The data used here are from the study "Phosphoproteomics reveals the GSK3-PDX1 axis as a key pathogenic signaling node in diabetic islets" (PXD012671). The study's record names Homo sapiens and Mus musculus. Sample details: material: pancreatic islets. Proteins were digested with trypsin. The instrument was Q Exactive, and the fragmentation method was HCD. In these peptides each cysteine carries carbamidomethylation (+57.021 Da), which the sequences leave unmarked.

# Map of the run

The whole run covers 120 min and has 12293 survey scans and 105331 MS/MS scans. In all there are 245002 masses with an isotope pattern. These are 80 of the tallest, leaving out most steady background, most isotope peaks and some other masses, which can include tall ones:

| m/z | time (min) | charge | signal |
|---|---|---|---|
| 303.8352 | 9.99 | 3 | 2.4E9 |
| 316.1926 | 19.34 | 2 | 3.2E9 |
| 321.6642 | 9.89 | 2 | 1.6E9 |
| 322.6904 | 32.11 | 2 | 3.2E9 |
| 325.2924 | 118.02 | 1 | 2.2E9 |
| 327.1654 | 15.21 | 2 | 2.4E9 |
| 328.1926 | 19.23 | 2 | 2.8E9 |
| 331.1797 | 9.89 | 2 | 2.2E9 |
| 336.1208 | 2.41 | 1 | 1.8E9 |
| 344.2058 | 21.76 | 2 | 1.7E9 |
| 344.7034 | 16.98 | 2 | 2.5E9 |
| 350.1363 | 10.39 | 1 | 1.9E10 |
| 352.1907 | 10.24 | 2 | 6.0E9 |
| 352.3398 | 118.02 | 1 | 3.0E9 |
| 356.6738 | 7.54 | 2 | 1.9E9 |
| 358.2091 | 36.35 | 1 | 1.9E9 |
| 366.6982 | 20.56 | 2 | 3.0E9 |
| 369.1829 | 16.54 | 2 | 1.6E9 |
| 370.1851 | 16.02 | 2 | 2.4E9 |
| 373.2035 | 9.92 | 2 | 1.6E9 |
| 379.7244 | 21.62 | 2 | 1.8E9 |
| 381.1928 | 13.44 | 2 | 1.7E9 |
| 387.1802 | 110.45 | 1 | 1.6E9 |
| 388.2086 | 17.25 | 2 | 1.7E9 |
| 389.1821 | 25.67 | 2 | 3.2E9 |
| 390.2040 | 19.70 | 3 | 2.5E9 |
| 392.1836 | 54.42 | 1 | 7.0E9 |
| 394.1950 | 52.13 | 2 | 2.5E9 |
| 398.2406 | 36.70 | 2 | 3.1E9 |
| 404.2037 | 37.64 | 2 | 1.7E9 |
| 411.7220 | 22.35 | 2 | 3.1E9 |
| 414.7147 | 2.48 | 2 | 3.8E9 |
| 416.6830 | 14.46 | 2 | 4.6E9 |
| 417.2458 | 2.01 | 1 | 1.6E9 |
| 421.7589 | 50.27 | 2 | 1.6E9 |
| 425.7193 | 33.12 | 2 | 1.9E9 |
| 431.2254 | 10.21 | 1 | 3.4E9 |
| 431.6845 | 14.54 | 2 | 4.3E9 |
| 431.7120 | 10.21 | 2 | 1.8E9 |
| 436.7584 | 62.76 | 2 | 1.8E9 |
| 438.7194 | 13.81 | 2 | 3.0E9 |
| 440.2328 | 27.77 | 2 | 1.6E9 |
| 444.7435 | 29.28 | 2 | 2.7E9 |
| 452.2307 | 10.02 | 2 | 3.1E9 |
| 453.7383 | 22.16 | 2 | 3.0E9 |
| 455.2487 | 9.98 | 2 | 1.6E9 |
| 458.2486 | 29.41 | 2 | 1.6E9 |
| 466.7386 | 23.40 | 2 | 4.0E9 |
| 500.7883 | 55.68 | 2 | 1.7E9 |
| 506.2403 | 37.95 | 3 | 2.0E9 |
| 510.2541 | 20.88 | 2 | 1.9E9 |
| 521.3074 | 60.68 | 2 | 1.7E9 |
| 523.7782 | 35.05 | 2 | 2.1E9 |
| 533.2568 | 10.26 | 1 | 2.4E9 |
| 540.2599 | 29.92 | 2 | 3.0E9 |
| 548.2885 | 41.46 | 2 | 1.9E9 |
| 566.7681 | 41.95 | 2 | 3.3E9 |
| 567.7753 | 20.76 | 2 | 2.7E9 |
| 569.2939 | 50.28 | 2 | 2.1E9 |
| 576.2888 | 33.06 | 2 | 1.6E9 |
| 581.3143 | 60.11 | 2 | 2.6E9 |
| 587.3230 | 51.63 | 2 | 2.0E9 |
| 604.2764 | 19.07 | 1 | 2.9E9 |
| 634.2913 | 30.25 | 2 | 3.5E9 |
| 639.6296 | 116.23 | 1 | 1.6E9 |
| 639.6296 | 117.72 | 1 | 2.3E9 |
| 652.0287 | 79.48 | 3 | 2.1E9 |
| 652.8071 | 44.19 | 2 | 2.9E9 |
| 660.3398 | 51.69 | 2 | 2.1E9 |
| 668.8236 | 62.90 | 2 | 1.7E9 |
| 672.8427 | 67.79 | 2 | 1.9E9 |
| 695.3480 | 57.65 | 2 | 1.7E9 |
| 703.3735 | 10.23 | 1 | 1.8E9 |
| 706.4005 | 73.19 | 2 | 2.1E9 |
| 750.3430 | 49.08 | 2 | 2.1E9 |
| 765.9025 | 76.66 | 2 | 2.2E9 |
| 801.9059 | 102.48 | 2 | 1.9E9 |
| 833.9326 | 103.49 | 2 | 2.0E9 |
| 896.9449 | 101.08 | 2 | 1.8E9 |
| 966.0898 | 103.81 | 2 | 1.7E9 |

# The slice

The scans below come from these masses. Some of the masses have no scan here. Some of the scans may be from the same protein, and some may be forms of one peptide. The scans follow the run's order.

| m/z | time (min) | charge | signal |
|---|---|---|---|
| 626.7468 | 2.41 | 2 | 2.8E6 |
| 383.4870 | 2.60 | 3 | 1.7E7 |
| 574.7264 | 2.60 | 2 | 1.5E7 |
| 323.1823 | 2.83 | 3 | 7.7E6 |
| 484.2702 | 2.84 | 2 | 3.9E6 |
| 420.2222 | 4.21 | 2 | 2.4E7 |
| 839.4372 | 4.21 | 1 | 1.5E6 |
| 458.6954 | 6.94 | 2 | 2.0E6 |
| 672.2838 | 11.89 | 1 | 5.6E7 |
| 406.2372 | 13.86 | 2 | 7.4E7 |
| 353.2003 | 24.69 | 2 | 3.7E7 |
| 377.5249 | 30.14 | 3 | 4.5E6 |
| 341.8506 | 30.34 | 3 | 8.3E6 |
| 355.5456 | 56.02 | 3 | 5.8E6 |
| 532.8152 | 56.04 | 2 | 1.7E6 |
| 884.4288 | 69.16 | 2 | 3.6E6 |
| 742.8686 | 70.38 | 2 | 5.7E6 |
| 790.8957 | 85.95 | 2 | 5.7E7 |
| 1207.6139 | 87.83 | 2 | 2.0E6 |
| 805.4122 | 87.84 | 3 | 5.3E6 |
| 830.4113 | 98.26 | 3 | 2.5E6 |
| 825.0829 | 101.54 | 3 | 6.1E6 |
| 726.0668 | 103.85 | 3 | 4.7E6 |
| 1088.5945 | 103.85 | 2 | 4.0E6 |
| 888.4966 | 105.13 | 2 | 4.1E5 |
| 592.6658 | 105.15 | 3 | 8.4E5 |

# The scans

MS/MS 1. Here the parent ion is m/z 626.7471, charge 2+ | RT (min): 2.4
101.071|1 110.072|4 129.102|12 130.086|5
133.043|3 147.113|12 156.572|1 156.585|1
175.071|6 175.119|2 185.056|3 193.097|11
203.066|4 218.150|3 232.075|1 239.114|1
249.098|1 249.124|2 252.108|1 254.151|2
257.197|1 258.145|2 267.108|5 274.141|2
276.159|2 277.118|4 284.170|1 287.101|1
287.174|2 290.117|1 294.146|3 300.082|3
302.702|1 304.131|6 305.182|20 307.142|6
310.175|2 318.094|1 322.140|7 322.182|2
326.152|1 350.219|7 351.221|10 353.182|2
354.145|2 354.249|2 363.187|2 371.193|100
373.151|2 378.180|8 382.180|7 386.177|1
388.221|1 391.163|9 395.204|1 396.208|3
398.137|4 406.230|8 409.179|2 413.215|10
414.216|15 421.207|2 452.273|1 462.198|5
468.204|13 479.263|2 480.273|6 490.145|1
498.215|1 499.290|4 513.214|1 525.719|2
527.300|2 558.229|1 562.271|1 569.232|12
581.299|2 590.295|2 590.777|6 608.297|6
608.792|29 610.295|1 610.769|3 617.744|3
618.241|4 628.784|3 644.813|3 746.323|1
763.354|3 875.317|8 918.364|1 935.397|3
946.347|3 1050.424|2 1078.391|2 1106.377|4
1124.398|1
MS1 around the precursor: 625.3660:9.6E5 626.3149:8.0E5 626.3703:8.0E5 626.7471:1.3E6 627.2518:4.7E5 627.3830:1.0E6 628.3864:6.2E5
Rank 1: DSDGDGRGDACK
Confidence: 99%
Other contenders: none in contention
What each peak is: 129.102 (y1-H2O), 130.086 (y1-NH3), 133.043 (immonium C(cam)), 147.113 (y1), 175.071 (a2), 185.056 (b2-H2O), 203.066 (b2), 290.117 (y2-NH3), 300.082 (b3-H2O), 307.142 (y2), 318.094 (b3), 378.180 (y3), 382.180 (y7 2+), 386.177 (internal GDGR), 468.204 (y9 2+), 490.145 (b5), 525.719 (y10 2+), 569.232 (y11 2+), 617.744 (parent-H2O 2+), 618.241 (parent-NH3 2+), 746.323 (y7-NH3), 763.354 (y7), 875.317 (b9), 918.364 (y9-NH3), 935.397 (y9), 946.347 (b10), 1050.424 (y10), 1078.391 (a11), 1106.377 (b11)

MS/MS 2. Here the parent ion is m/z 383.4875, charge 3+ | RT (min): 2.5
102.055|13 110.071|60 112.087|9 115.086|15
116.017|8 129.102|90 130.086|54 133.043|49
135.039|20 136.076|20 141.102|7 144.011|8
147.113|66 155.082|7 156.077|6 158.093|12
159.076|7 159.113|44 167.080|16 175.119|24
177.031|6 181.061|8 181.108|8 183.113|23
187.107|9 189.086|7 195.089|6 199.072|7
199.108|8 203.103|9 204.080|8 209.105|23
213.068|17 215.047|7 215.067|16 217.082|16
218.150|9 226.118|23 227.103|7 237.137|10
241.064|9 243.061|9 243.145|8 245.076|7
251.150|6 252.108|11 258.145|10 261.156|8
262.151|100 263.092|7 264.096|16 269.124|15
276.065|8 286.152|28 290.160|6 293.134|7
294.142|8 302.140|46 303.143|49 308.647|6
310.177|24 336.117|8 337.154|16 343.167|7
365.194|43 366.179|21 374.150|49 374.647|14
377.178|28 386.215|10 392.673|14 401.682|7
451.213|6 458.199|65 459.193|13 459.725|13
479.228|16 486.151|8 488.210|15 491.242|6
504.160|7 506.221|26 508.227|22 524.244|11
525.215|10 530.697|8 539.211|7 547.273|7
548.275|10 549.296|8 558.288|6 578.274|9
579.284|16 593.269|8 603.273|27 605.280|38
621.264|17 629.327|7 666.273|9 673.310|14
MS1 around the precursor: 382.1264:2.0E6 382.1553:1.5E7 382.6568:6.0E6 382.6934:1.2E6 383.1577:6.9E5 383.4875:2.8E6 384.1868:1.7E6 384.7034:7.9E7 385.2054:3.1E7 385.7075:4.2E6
Rank 1: ACDEGHCTAK
Confidence: 99%
Other contenders: none in contention
What each peak is: 102.055 (immonium E), 110.071 (immonium H), 129.102 (y1-H2O), 130.086 (y1-NH3), 133.043 (immonium C(cam)), 147.113 (y1), 204.080 (a2), 218.150 (y2), 308.647 (y5 2+), 337.154 (y6 2+), 392.673 (y7-H2O 2+), 401.682 (y7 2+), 459.193 (y8 2+), 479.228 (y4), 530.697 (y9-NH3 2+), 539.211 (y9 2+), 673.310 (y6)

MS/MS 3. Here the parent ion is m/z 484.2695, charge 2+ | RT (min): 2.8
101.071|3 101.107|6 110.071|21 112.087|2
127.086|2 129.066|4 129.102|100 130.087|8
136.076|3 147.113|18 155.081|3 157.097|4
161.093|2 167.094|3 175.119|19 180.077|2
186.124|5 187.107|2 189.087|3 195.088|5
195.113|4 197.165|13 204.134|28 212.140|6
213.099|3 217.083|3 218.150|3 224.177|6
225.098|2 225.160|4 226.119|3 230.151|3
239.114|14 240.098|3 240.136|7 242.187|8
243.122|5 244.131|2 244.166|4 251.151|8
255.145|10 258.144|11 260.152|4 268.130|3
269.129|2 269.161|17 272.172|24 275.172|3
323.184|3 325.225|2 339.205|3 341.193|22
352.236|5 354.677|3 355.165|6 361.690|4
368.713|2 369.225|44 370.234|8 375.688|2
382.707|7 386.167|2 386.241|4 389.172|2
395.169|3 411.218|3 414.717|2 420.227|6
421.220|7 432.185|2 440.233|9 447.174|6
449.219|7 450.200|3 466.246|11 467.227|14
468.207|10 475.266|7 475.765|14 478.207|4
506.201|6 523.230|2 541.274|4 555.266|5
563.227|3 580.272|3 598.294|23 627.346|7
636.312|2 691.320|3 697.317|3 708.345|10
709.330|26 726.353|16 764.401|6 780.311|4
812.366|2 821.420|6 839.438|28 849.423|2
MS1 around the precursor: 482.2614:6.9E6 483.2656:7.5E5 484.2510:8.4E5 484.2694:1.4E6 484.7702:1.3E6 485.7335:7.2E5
Rank 1: KLQGAEHGK
Confidence: 99%
Other contenders: none in contention
What each peak is: 101.071 (immonium Q), 101.107 (a1), 110.071 (immonium H), 129.102 (y1-H2O), 130.087 (y1-NH3), 147.113 (y1), 186.124 (y2-H2O), 187.107 (y2-NH3), 204.134 (y2), 224.177 (b2-H2O), 225.160 (b2-NH3), 242.187 (b2), 323.184 (y3-H2O), 341.193 (y3), 352.236 (b3-H2O), 354.677 (y7-H2O 2+), 355.165 (y7-NH3 2+), 382.707 (b7 2+), 386.167 (internal QGAE), 395.169 (internal GAEH), 411.218 (b8 2+), 475.266 (parent-H2O 2+), 541.274 (y5), 598.294 (y6), 627.346 (b6), 708.345 (y7-H2O), 709.330 (y7-NH3), 726.353 (y7), 764.401 (b7), 821.420 (b8), 839.438 (y8)

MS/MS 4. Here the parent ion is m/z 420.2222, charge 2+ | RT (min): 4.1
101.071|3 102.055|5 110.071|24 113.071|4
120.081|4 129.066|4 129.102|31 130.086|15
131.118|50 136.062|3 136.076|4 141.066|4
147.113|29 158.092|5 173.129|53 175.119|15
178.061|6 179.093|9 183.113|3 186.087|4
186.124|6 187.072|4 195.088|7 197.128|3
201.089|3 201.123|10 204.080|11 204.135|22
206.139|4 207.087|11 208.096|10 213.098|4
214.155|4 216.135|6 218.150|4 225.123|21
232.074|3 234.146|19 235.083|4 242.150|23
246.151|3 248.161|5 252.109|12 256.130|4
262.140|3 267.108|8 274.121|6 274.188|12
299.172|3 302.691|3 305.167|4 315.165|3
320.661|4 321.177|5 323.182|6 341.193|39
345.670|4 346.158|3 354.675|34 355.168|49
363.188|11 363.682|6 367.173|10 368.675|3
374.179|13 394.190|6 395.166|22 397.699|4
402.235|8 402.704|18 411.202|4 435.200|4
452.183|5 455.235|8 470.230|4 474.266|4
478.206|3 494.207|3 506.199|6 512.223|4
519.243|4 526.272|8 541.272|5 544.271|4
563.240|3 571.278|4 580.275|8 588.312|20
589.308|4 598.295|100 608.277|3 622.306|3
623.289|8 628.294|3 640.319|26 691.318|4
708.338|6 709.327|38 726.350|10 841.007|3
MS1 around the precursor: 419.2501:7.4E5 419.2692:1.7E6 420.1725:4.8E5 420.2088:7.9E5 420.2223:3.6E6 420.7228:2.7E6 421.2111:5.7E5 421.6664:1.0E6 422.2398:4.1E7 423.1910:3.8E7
Relative to scan 3, the neutral mass is about 128.09 Da lighter. The peaks in common include that scan's y1, y2, y3, y5, y6 and y7.
Rank 1: LQGAEHGK
Confidence: 99%
Other contenders: none in contention
What each peak is: 101.071 (immonium Q), 102.055 (immonium E), 110.071 (immonium H), 129.066 (internal GA), 129.102 (y1-H2O), 130.086 (y1-NH3), 147.113 (y1), 158.092 (internal QG-CO), 186.087 (internal QG), 186.124 (y2-H2O), 195.088 (internal HG), 201.089 (internal AE), 204.135 (y2), 214.155 (a2), 225.123 (b2-NH3), 242.150 (b2), 262.140 (y5-H2O 2+), 267.108 (internal EH), 299.172 (b3), 323.182 (y3-H2O), 341.193 (y3), 354.675 (y7-H2O 2+), 355.168 (y7-NH3 2+), 363.682 (y7 2+), 395.166 (internal GAEH), 470.230 (y4), 541.272 (y5), 580.275 (y6-H2O), 598.295 (y6), 708.338 (y7-H2O), 709.327 (y7-NH3), 726.350 (y7)

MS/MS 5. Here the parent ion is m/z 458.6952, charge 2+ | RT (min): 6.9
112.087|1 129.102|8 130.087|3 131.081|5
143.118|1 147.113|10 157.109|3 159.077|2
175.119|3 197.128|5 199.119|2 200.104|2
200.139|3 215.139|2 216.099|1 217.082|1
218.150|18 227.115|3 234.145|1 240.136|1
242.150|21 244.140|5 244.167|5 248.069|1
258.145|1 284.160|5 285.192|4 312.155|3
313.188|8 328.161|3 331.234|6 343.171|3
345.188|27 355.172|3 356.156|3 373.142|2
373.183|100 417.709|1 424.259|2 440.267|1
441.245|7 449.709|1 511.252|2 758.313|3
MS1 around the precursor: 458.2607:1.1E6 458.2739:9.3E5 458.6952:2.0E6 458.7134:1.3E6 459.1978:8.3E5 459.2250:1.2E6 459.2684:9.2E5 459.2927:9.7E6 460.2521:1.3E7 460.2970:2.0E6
Rank 1: SASCYNSK
Confidence: 90%
Other contenders: none in contention
What each peak is: 129.102 (y1-H2O), 130.087 (y1-NH3), 131.081 (a2), 147.113 (y1), 159.077 (b2), 234.145 (y2), 511.252 (y4), 758.313 (y6)

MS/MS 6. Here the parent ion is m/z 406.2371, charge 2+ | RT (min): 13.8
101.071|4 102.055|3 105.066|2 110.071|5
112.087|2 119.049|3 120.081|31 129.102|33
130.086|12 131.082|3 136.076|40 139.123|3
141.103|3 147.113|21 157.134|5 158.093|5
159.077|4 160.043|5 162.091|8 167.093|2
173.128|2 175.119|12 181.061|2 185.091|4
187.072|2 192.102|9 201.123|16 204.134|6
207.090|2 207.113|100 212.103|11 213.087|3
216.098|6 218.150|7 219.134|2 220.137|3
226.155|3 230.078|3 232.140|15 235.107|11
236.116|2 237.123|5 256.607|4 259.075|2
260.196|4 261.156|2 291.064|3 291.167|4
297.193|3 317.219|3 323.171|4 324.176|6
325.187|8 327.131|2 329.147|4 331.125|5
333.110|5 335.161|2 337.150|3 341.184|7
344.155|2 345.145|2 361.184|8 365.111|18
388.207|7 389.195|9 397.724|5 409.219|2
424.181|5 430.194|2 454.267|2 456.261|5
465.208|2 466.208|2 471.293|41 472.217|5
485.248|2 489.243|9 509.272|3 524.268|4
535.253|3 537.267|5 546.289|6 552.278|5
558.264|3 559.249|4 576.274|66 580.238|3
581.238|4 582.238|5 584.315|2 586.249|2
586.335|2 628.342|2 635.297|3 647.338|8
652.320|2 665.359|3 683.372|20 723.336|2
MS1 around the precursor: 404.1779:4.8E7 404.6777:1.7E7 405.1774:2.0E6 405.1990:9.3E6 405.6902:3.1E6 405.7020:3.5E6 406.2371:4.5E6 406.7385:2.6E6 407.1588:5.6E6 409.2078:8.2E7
Rank 1: KPDPNIK
Confidence: 98%
Other contenders: none in contention
What each peak is: 129.102 (y1-H2O), 130.086 (y1-NH3), 147.113 (y1), 226.155 (b2), 260.196 (y2), 323.171 (b3-H2O), 324.176 (b6-H2O 2+), 341.184 (b3), 397.724 (parent-NH3 2+), 454.267 (y4-NH3), 471.293 (y4), 535.253 (b5-NH3), 552.278 (b5), 665.359 (b6), 683.372 (y6)

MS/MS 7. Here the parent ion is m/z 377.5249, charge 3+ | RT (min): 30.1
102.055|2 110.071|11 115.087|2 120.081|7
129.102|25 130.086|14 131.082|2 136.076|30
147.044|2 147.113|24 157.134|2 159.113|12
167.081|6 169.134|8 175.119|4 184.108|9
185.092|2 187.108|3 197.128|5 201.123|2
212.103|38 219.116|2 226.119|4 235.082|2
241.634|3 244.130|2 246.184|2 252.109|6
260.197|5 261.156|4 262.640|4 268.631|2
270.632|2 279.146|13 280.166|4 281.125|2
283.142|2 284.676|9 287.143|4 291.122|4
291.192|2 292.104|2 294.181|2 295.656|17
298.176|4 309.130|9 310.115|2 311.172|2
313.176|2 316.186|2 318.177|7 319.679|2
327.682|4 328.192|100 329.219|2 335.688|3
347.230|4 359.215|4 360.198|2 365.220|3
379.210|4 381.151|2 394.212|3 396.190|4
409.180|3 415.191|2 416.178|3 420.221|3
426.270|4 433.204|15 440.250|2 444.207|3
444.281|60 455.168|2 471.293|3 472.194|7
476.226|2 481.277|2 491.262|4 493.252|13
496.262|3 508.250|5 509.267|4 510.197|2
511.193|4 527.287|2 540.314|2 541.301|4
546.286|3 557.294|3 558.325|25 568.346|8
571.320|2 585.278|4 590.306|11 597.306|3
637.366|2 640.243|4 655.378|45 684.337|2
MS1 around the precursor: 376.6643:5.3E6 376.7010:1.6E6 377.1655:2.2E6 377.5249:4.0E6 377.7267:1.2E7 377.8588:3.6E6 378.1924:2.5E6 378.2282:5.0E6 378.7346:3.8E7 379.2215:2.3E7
Rank 1: GNHYILN(deam)GNK
Confidence: 99%
Other contenders: none in contention
What each peak is: 110.071 (immonium H), 129.102 (y1-H2O), 130.086 (y1-NH3), 131.082 (y2 2+), 136.076 (immonium Y), 147.113 (y1), 244.130 (y2-NH3), 261.156 (y2), 291.122 (b3-H2O), 292.104 (b3-NH3), 309.130 (b3), 318.177 (y3), 415.191 (y4-H2O), 416.178 (y4-NH3), 433.204 (y4), 455.168 (b4-NH3), 472.194 (b4), 546.286 (y5), 585.278 (b5)

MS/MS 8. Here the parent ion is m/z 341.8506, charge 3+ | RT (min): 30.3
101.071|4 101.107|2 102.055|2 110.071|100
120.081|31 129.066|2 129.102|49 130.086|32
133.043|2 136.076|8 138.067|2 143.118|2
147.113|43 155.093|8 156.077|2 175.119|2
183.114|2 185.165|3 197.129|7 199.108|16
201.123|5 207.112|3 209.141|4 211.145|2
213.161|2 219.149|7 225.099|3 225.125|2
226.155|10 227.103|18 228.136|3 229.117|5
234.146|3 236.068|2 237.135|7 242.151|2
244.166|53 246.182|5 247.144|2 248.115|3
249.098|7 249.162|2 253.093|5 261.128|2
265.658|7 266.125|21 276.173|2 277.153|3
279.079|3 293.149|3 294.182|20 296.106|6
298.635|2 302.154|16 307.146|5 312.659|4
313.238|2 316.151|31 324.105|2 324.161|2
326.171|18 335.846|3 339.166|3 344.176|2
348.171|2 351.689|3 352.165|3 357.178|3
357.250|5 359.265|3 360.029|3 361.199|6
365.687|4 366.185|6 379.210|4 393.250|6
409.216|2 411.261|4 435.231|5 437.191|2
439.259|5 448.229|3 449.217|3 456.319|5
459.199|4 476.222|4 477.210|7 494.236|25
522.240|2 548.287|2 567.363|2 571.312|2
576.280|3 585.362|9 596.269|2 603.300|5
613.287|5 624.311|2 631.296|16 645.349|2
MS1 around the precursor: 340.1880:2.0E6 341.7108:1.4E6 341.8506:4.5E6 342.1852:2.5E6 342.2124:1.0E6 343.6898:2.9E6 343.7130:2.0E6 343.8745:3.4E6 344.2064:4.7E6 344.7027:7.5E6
Rank 1: HQLDHVFK
Confidence: 99%
Other contenders: none in contention
What each peak is: 101.071 (immonium Q), 101.107 (immonium K), 110.071 (immonium H), 120.081 (immonium F), 129.102 (y1-H2O), 130.086 (y1-NH3), 147.113 (y1), 197.129 (y3 2+), 201.123 (internal LD-CO), 209.141 (internal HV-CO), 219.149 (internal VF-CO), 225.099 (internal DH-CO), 229.117 (internal LD), 237.135 (internal HV), 242.151 (internal QL), 247.144 (internal VF), 248.115 (b2-H2O), 249.098 (b2-NH3), 253.093 (internal DH), 265.658 (y4 2+), 266.125 (b2), 276.173 (y2-H2O), 277.153 (y2-NH3), 294.182 (y2), 307.146 (b5-H2O 2+), 316.151 (b5 2+), 335.846 (parent-H2O 3+), 357.178 (internal QLD), 361.199 (b3-H2O), 365.687 (b6 2+), 379.210 (b3), 393.250 (y3), 435.231 (y7-NH3 2+), 476.222 (b4-H2O), 477.210 (b4-NH3), 494.236 (b4), 603.300 (a5), 613.287 (b5-H2O), 631.296 (b5)

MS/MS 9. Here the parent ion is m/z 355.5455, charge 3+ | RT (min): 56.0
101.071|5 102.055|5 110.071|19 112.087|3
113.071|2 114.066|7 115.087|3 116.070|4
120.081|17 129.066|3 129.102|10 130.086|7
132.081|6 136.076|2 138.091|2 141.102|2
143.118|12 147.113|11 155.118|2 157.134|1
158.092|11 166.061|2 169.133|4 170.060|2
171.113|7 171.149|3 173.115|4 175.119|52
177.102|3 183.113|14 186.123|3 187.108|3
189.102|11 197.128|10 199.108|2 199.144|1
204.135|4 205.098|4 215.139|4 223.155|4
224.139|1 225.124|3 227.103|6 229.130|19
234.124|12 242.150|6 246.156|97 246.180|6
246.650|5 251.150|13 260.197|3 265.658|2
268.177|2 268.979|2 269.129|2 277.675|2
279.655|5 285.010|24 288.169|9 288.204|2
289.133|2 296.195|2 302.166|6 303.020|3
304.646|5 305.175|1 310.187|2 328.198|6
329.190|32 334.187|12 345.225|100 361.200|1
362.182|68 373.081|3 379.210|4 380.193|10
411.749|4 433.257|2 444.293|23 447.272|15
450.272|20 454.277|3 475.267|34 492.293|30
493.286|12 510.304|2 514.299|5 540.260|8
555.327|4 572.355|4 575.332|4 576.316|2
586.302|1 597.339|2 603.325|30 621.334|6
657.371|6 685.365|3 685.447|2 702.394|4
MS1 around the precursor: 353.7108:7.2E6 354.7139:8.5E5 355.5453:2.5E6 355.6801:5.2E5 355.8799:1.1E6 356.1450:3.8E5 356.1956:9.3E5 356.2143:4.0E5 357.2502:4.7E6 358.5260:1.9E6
Rank 1: ELHLQVVAR
Confidence: 99%
Other contenders: none in contention
What each peak is: 101.071 (immonium Q), 102.055 (a1), 110.071 (immonium H), 112.087 (immonium R-NH3), 143.118 (internal VA-CO), 158.092 (y1-NH3), 171.113 (internal VA), 171.149 (internal VV-CO), 173.115 (y3 2+), 175.119 (y1), 199.144 (internal VV), 215.139 (a2), 223.155 (internal LH-CO), 225.124 (b2-H2O), 229.130 (y2-NH3), 242.150 (internal LQ), 246.156 (y2), 251.150 (internal LH), 302.166 (b5-H2O 2+), 328.198 (y3-NH3), 345.225 (y3), 362.182 (b3-H2O), 379.210 (internal HLQ), 380.193 (b3), 411.749 (y7 2+), 444.293 (y4), 475.267 (b4-H2O), 492.293 (internal LHLQ), 493.286 (b4), 555.327 (y5-NH3), 572.355 (y5), 603.325 (b5-H2O), 621.334 (b5), 685.447 (y6), 702.394 (b6-H2O)

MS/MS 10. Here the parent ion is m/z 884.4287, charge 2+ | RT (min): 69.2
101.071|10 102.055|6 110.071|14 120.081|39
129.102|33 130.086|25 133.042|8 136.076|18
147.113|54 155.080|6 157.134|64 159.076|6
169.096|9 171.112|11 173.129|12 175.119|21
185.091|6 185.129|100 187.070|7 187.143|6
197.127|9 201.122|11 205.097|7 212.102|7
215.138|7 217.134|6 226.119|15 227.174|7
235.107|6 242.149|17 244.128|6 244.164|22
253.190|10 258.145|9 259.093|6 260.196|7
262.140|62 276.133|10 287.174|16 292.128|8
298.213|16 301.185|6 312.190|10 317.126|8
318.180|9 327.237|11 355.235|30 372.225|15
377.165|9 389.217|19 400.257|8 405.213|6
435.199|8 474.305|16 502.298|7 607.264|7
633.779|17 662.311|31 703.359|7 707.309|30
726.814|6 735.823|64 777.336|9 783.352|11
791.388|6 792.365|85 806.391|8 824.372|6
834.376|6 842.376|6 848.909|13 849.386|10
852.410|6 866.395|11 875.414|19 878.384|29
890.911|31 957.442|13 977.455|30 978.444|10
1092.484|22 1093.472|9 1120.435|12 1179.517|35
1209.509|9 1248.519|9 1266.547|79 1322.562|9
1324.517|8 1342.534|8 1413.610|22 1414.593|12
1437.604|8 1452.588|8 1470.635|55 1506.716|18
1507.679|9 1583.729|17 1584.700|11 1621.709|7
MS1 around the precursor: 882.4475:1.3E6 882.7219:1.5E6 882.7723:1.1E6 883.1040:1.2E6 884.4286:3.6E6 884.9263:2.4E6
Rank 1: ALLGFSSDVTDREDDK
Confidence: 99%
Other contenders: none in contention
What each peak is: 102.055 (immonium E), 120.081 (immonium F), 129.102 (y1-H2O), 130.086 (y1-NH3), 147.113 (y1), 157.134 (a2), 171.112 (internal LG), 173.129 (internal VT-CO), 185.129 (b2), 201.122 (internal VT), 205.097 (internal GF), 227.174 (internal LL), 235.107 (internal FS), 244.128 (y2-H2O), 262.140 (y2), 292.128 (internal GFS), 298.213 (b3), 318.180 (internal LGF), 327.237 (a4), 355.235 (b4), 377.165 (y3), 405.213 (internal LGFS), 474.305 (a5), 502.298 (b5), 633.779 (y11 2+), 662.311 (y5), 707.309 (y12 2+), 726.814 (y13-H2O 2+), 735.823 (y13 2+), 777.336 (y6), 783.352 (y14-H2O 2+), 791.388 (b8), 792.365 (y14 2+), 848.909 (y15 2+), 875.414 (parent-H2O 2+), 878.384 (y7), 977.455 (y8), 1092.484 (y9), 1179.517 (y10), 1248.519 (y11-H2O), 1266.547 (y11), 1413.610 (y12), 1470.635 (y13), 1506.716 (b14), 1583.729 (y14)

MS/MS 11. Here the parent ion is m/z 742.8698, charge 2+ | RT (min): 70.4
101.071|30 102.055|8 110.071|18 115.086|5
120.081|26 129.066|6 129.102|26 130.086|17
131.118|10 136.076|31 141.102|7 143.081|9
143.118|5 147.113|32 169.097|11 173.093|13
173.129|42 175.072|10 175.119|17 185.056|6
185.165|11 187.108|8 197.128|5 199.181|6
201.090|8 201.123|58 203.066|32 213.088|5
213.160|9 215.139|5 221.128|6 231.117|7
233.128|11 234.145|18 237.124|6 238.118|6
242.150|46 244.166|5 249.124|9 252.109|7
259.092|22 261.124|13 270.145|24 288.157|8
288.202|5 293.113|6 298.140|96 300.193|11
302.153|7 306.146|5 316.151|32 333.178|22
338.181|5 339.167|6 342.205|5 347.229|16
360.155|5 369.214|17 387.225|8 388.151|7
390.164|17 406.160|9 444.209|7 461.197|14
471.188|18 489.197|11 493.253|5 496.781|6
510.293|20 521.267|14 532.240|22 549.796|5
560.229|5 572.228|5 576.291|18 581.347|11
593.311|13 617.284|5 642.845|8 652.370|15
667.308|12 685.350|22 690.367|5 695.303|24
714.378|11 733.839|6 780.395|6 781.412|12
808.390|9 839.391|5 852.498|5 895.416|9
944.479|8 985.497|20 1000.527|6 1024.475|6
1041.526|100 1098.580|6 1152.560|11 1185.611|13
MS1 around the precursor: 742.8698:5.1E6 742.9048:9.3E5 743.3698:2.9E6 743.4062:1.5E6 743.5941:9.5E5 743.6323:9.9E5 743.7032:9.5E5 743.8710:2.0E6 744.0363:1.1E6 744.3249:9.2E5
Rank 1: DSLQPYEAAYLSK
Confidence: 99%
Other contenders: none in contention
What each peak is: 101.071 (immonium Q), 102.055 (immonium E), 129.102 (y1-H2O), 130.086 (y1-NH3), 136.076 (immonium Y), 147.113 (y1), 175.072 (a2), 185.056 (b2-H2O), 203.066 (b2), 234.145 (y2), 288.157 (a3), 298.140 (b3-H2O), 306.146 (internal AAY), 316.151 (b3), 347.229 (y3), 390.164 (internal PYE), 444.209 (b4), 510.293 (y4), 521.267 (y9 2+), 532.240 (internal PYEAA), 576.291 (y10-H2O 2+), 652.370 (y6), 685.350 (y12 2+), 695.303 (internal PYEAAY), 781.412 (y7), 944.479 (y8), 1041.526 (y9), 1152.560 (y10-NH3)

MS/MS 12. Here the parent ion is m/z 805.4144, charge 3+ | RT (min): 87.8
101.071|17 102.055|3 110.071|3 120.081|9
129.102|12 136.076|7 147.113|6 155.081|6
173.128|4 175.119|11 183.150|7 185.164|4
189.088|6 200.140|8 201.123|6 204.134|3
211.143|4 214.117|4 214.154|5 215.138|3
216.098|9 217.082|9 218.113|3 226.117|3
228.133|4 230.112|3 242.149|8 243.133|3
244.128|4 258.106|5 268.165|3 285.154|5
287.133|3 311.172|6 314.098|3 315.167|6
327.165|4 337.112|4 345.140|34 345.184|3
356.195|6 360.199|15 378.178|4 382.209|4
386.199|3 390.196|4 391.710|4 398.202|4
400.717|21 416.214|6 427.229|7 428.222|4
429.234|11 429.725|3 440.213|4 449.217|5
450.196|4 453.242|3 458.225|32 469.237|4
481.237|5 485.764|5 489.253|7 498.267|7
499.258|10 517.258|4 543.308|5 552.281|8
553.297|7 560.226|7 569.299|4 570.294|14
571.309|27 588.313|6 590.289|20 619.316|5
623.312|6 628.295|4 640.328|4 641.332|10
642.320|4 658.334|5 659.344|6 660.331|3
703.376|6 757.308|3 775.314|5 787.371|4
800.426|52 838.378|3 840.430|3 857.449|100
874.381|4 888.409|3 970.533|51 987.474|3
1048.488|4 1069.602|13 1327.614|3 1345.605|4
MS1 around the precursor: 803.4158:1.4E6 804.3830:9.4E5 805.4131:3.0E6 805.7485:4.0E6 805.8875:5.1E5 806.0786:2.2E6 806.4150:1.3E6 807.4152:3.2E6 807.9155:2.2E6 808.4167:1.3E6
Rank 1: SEQLLSTQGDASQVIGPLTEGQR
Confidence: 99%
Other contenders: none in contention
What each peak is: 101.071 (immonium Q), 102.055 (immonium E), 155.081 (internal GP), 173.128 (internal LS-CO), 175.119 (y1), 183.150 (internal PL-CO), 189.088 (a2), 200.140 (internal QV-CO), 201.123 (internal LS), 211.143 (internal PL), 214.154 (internal QL-CO), 215.138 (internal LT), 216.098 (internal SQ), 217.082 (b2), 228.133 (internal QV), 230.112 (internal TQ), 242.149 (internal QL), 258.106 (internal EQ), 268.165 (internal IGP), 287.133 (y5-NH3 2+), 315.167 (internal SQV), 345.140 (b3), 360.199 (y3), 391.710 (y7-H2O 2+), 400.717 (y7 2+), 440.213 (b4-H2O), 458.225 (b4), 485.764 (y9 2+), 553.297 (b5-H2O), 571.309 (b5), 590.289 (y5), 640.328 (b6-H2O), 658.334 (b6), 703.376 (y6), 800.426 (y7), 840.430 (y8-NH3), 857.449 (y8), 970.533 (y9), 1069.602 (y10), 1327.614 (b13-H2O)

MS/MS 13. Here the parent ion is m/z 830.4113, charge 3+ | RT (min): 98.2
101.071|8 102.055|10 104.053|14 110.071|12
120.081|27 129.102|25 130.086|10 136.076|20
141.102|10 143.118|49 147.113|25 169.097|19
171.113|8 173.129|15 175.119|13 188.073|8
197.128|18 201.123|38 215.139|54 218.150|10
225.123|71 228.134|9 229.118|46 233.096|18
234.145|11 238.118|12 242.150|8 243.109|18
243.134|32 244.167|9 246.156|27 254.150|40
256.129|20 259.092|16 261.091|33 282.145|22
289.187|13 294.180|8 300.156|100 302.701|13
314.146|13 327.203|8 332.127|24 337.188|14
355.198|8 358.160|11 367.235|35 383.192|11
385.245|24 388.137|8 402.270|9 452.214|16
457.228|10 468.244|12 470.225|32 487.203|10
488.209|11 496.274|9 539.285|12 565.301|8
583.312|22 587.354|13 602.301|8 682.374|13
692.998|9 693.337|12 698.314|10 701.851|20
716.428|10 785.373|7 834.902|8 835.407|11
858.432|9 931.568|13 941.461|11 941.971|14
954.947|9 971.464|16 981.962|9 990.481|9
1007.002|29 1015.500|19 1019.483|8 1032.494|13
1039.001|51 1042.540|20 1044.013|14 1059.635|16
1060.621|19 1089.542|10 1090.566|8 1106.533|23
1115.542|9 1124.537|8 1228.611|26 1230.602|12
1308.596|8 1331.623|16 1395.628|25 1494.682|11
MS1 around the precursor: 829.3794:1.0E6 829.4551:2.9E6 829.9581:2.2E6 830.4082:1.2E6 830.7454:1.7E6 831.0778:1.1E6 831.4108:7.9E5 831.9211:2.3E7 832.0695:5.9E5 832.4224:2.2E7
Rank 1: ELGIPASVDLVSSDPSHM(ox)VASFSK
Confidence: 99%
Other contenders: none in contention
What each peak is: 102.055 (a1), 104.053 (immonium M), 110.071 (immonium H), 120.081 (immonium F), 129.102 (y1-H2O), 130.086 (y1-NH3), 147.113 (y1), 215.139 (a2), 225.123 (b2-H2O), 234.145 (y2), 238.118 (internal PAS-H2O), 243.134 (b2), 256.129 (internal PAS), 282.145 (b3-H2O), 300.156 (b3), 355.198 (internal PASV), 468.244 (y4), 470.225 (internal PASVD), 539.285 (y5), 583.312 (internal PASVDL), 698.314 (y13 2+), 785.373 (y7), 954.947 (y18 2+), 981.962 (y19-NH3 2+), 990.481 (y19 2+), 1007.002 (y20-CH4SO 2+), 1039.001 (y20 2+), 1106.533 (y10), 1115.542 (y22-NH3 2+), 1308.596 (y12), 1331.623 (y13-CH4SO), 1395.628 (y13), 1494.682 (y14)
Probable second peptide in the scan: VEEEIQTLSQVLAAK [z=2] - 218.150 (y2), 229.118 (b2), 289.187 (y3), 358.160 (b3), 402.270 (y4), 487.203 (b4), 716.428 (y7)

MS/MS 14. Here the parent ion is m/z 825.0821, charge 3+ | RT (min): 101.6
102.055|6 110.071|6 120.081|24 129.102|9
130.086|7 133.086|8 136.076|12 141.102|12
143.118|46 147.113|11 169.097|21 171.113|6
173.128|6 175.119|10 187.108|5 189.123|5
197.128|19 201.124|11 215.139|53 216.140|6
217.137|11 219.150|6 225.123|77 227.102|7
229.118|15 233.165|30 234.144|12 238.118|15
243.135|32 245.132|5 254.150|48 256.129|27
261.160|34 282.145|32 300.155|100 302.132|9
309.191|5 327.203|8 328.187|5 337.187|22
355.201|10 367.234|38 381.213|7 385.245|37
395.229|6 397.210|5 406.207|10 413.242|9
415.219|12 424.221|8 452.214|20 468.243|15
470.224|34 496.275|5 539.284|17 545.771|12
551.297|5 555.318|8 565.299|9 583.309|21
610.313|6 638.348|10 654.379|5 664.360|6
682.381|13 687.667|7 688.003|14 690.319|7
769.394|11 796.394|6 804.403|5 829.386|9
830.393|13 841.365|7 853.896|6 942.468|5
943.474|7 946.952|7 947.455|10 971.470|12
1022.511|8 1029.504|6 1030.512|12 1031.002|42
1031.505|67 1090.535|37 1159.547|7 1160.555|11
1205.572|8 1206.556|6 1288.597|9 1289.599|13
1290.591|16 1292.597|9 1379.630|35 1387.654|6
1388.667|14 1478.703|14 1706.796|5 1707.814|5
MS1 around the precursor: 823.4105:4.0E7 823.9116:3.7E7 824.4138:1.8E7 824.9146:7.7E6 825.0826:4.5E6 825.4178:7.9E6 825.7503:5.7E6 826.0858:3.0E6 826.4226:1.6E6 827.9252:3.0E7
Compared with scan 13, the neutral mass is about 15.99 Da lighter. Shared peaks include that scan's b2, b3, y1, y2, y4 and y5. Shifted by that mass, divided by the ion's charge: that scan's y7 to 769.394, y10 to 1090.535, y12 to 1292.597, y13 to 1379.630, y13 2+ to 690.319.
Rank 1: ELGIPASVDLVSSDPSHMVASFSK
Confidence: 99%
Other contenders: none in contention
What each peak is: 102.055 (a1), 110.071 (immonium H), 120.081 (immonium F), 129.102 (y1-H2O), 130.086 (y1-NH3), 147.113 (y1), 215.139 (a2), 216.140 (a2 isotope), 225.123 (b2-H2O), 234.144 (y2), 238.118 (internal PAS-H2O), 243.135 (b2), 256.129 (internal PAS), 282.145 (b3-H2O), 300.155 (b3), 328.187 (internal VDL), 381.213 (y3), 385.245 (a4), 395.229 (b4-H2O), 413.242 (b4), 415.219 (internal SVDL), 468.243 (y4), 470.224 (internal PASVD), 539.284 (y5), 545.771 (y10 2+), 583.309 (internal PASVDL), 638.348 (y6), 690.319 (y13 2+), 769.394 (y7), 796.394 (y15 2+), 853.896 (y16 2+), 946.952 (y18 2+), 947.455 (y18 2+ isotope), 1031.002 (y20 2+), 1031.505 (y20 2+ isotope), 1090.535 (y10), 1205.572 (y11), 1292.597 (y12), 1379.630 (y13), 1478.703 (y14), 1706.796 (y16)

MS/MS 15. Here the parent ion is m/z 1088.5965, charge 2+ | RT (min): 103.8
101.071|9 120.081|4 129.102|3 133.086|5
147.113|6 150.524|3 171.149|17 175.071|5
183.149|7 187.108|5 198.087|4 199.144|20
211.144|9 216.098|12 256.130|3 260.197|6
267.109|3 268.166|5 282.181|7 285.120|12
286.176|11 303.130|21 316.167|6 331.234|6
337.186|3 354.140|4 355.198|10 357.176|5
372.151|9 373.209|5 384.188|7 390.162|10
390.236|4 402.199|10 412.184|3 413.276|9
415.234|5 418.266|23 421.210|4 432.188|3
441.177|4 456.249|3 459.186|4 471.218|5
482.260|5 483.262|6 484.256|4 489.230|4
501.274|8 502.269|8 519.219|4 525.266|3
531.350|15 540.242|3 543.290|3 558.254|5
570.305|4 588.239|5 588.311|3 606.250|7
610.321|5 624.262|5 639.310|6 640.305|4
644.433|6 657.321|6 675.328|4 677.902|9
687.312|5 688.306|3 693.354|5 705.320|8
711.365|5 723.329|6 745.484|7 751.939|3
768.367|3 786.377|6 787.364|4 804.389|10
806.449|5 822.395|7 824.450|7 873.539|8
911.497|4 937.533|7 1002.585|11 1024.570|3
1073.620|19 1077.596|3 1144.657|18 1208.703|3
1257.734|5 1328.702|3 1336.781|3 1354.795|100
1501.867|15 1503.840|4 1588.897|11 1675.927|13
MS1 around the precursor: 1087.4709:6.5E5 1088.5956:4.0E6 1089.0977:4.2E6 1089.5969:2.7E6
Rank 1: VVSSQSSFPLAAEQTIISALK
Confidence: 99%
Other contenders: none in contention
What each peak is: 101.071 (immonium Q), 120.081 (immonium F), 129.102 (y1-H2O), 147.113 (y1), 171.149 (a2), 175.071 (internal SS), 183.149 (internal PL-CO), 187.108 (internal VS), 198.087 (internal SQ-H2O), 199.144 (b2), 211.144 (internal PL), 216.098 (internal SQ), 260.197 (y2), 268.166 (b3-H2O), 282.181 (internal PLA), 285.120 (internal SSQ-H2O), 286.176 (b3), 303.130 (internal SSQ), 331.234 (y3), 355.198 (b4-H2O), 373.209 (b4), 390.162 (internal SSQS), 402.199 (internal VSSQ), 418.266 (y4), 482.260 (internal PLAAE), 531.350 (y5), 610.321 (internal PLAAEQ), 644.433 (y6), 657.321 (b7-H2O), 675.328 (b7), 677.902 (y13 2+), 745.484 (y7), 804.389 (b8-H2O), 822.395 (b8), 873.539 (y8), 1002.585 (y9), 1073.620 (y10), 1144.657 (y11), 1257.734 (y12), 1336.781 (y13-H2O), 1354.795 (y13), 1501.867 (y14), 1588.897 (y15), 1675.927 (y16)

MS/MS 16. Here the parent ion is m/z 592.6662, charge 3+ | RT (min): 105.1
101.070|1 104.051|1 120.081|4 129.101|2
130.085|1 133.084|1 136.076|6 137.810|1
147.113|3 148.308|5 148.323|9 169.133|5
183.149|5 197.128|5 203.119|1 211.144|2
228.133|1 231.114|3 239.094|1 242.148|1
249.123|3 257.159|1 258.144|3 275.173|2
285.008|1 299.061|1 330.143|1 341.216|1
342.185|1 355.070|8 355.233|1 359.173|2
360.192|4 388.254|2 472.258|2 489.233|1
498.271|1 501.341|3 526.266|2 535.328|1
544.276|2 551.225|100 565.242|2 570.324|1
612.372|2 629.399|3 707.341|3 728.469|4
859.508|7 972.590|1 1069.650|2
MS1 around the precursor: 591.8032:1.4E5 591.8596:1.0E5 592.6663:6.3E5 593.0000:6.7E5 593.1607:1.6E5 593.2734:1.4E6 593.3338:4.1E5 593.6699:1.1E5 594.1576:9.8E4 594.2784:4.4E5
Rank 1: EFAPVYPIMVQLLQK
Confidence: 99%
Other contenders: none in contention
What each peak is: 101.070 (immonium Q), 104.051 (immonium M), 120.081 (immonium F), 130.085 (y1-NH3), 136.076 (immonium Y), 147.113 (y1), 249.123 (a2), 257.159 (y2-H2O), 258.144 (y2-NH3), 275.173 (y2), 330.143 (b3-H2O), 341.216 (internal VQL), 342.185 (internal PIM), 355.233 (internal QLL), 359.173 (internal MVQ), 360.192 (internal PVY), 388.254 (y3), 472.258 (internal IMVQ), 501.341 (y4), 526.266 (b5-H2O), 535.328 (y9 2+), 544.276 (b5), 612.372 (y5-NH3), 629.399 (y5), 707.341 (b6), 728.469 (y6), 859.508 (y7), 972.590 (y8), 1069.650 (y9)

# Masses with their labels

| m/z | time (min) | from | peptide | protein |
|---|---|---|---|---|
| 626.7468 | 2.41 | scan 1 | DSDGDGRGDACK | THBS1 |
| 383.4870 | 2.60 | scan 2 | ACDEGHCTAK | IVD |
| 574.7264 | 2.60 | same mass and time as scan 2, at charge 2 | ACDEGHCTAK | IVD |
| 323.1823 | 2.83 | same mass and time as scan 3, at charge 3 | KLQGAEHGK | DYNC1LI2 |
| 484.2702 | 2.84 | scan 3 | KLQGAEHGK | DYNC1LI2 |
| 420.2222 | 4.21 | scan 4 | LQGAEHGK | DYNC1LI2 |
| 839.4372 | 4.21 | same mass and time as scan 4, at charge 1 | LQGAEHGK | DYNC1LI2 |
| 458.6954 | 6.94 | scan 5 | SASCYNSK | TMLHE (or a close relative) |
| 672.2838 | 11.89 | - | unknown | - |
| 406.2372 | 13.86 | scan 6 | KPDPNIK | DYNC1LI2 |
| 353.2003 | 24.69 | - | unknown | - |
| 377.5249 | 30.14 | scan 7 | GNHYILN(deam)GNK | IVD |
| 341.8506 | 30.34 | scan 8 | HQLDHVFK | CLUH |
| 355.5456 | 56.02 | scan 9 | ELHLQVVAR | COG5 |
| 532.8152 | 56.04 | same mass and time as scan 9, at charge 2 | ELHLQVVAR | COG5 |
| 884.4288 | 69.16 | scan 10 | ALLGFSSDVTDREDDK | STRN |
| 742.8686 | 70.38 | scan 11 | DSLQPYEAAYLSK | COG5 |
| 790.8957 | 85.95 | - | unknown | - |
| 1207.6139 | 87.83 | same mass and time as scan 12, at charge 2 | SEQLLSTQGDASQVIGPLTEGQR | COG5 |
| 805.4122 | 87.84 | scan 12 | SEQLLSTQGDASQVIGPLTEGQR | COG5 |
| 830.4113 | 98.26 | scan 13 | ELGIPASVDLVSSDPSHM(ox)VASFSK | STRN |
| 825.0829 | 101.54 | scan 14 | ELGIPASVDLVSSDPSHMVASFSK | STRN |
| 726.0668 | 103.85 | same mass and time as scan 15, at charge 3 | VVSSQSSFPLAAEQTIISALK | COG5 |
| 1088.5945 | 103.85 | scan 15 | VVSSQSSFPLAAEQTIISALK | COG5 |
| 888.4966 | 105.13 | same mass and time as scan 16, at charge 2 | EFAPVYPIMVQLLQK | COG5 |
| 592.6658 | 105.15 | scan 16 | EFAPVYPIMVQLLQK | COG5 |

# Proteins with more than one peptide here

- Scans 2 and 7: 2 peptides of Isovaleryl-CoA dehydrogenase, mitochondrial (IVD, P26440). These scans cover residues 187-196 and 349-358 of its 426 residues.
- Scans 3, 4 and 6: 3 peptides of Cytoplasmic dynein 1 light intermediate chain 2 (DYNC1LI2, O43237). These scans cover residues 73-81 and 414-420 of its 492 residues.
- Scans 9, 11, 12, 15 and 16: 5 peptides of Conserved oligomeric Golgi complex subunit 5 (COG5, Q9UP83). These scans cover residues 105-113, 476-488, 553-575, 594-614 and 840-854 of its 860 residues.
- Scans 10, 13 and 14: 2 peptides of Striatin (STRN, O43815). These scans cover residues 185-200 and 613-636 of its 780 residues.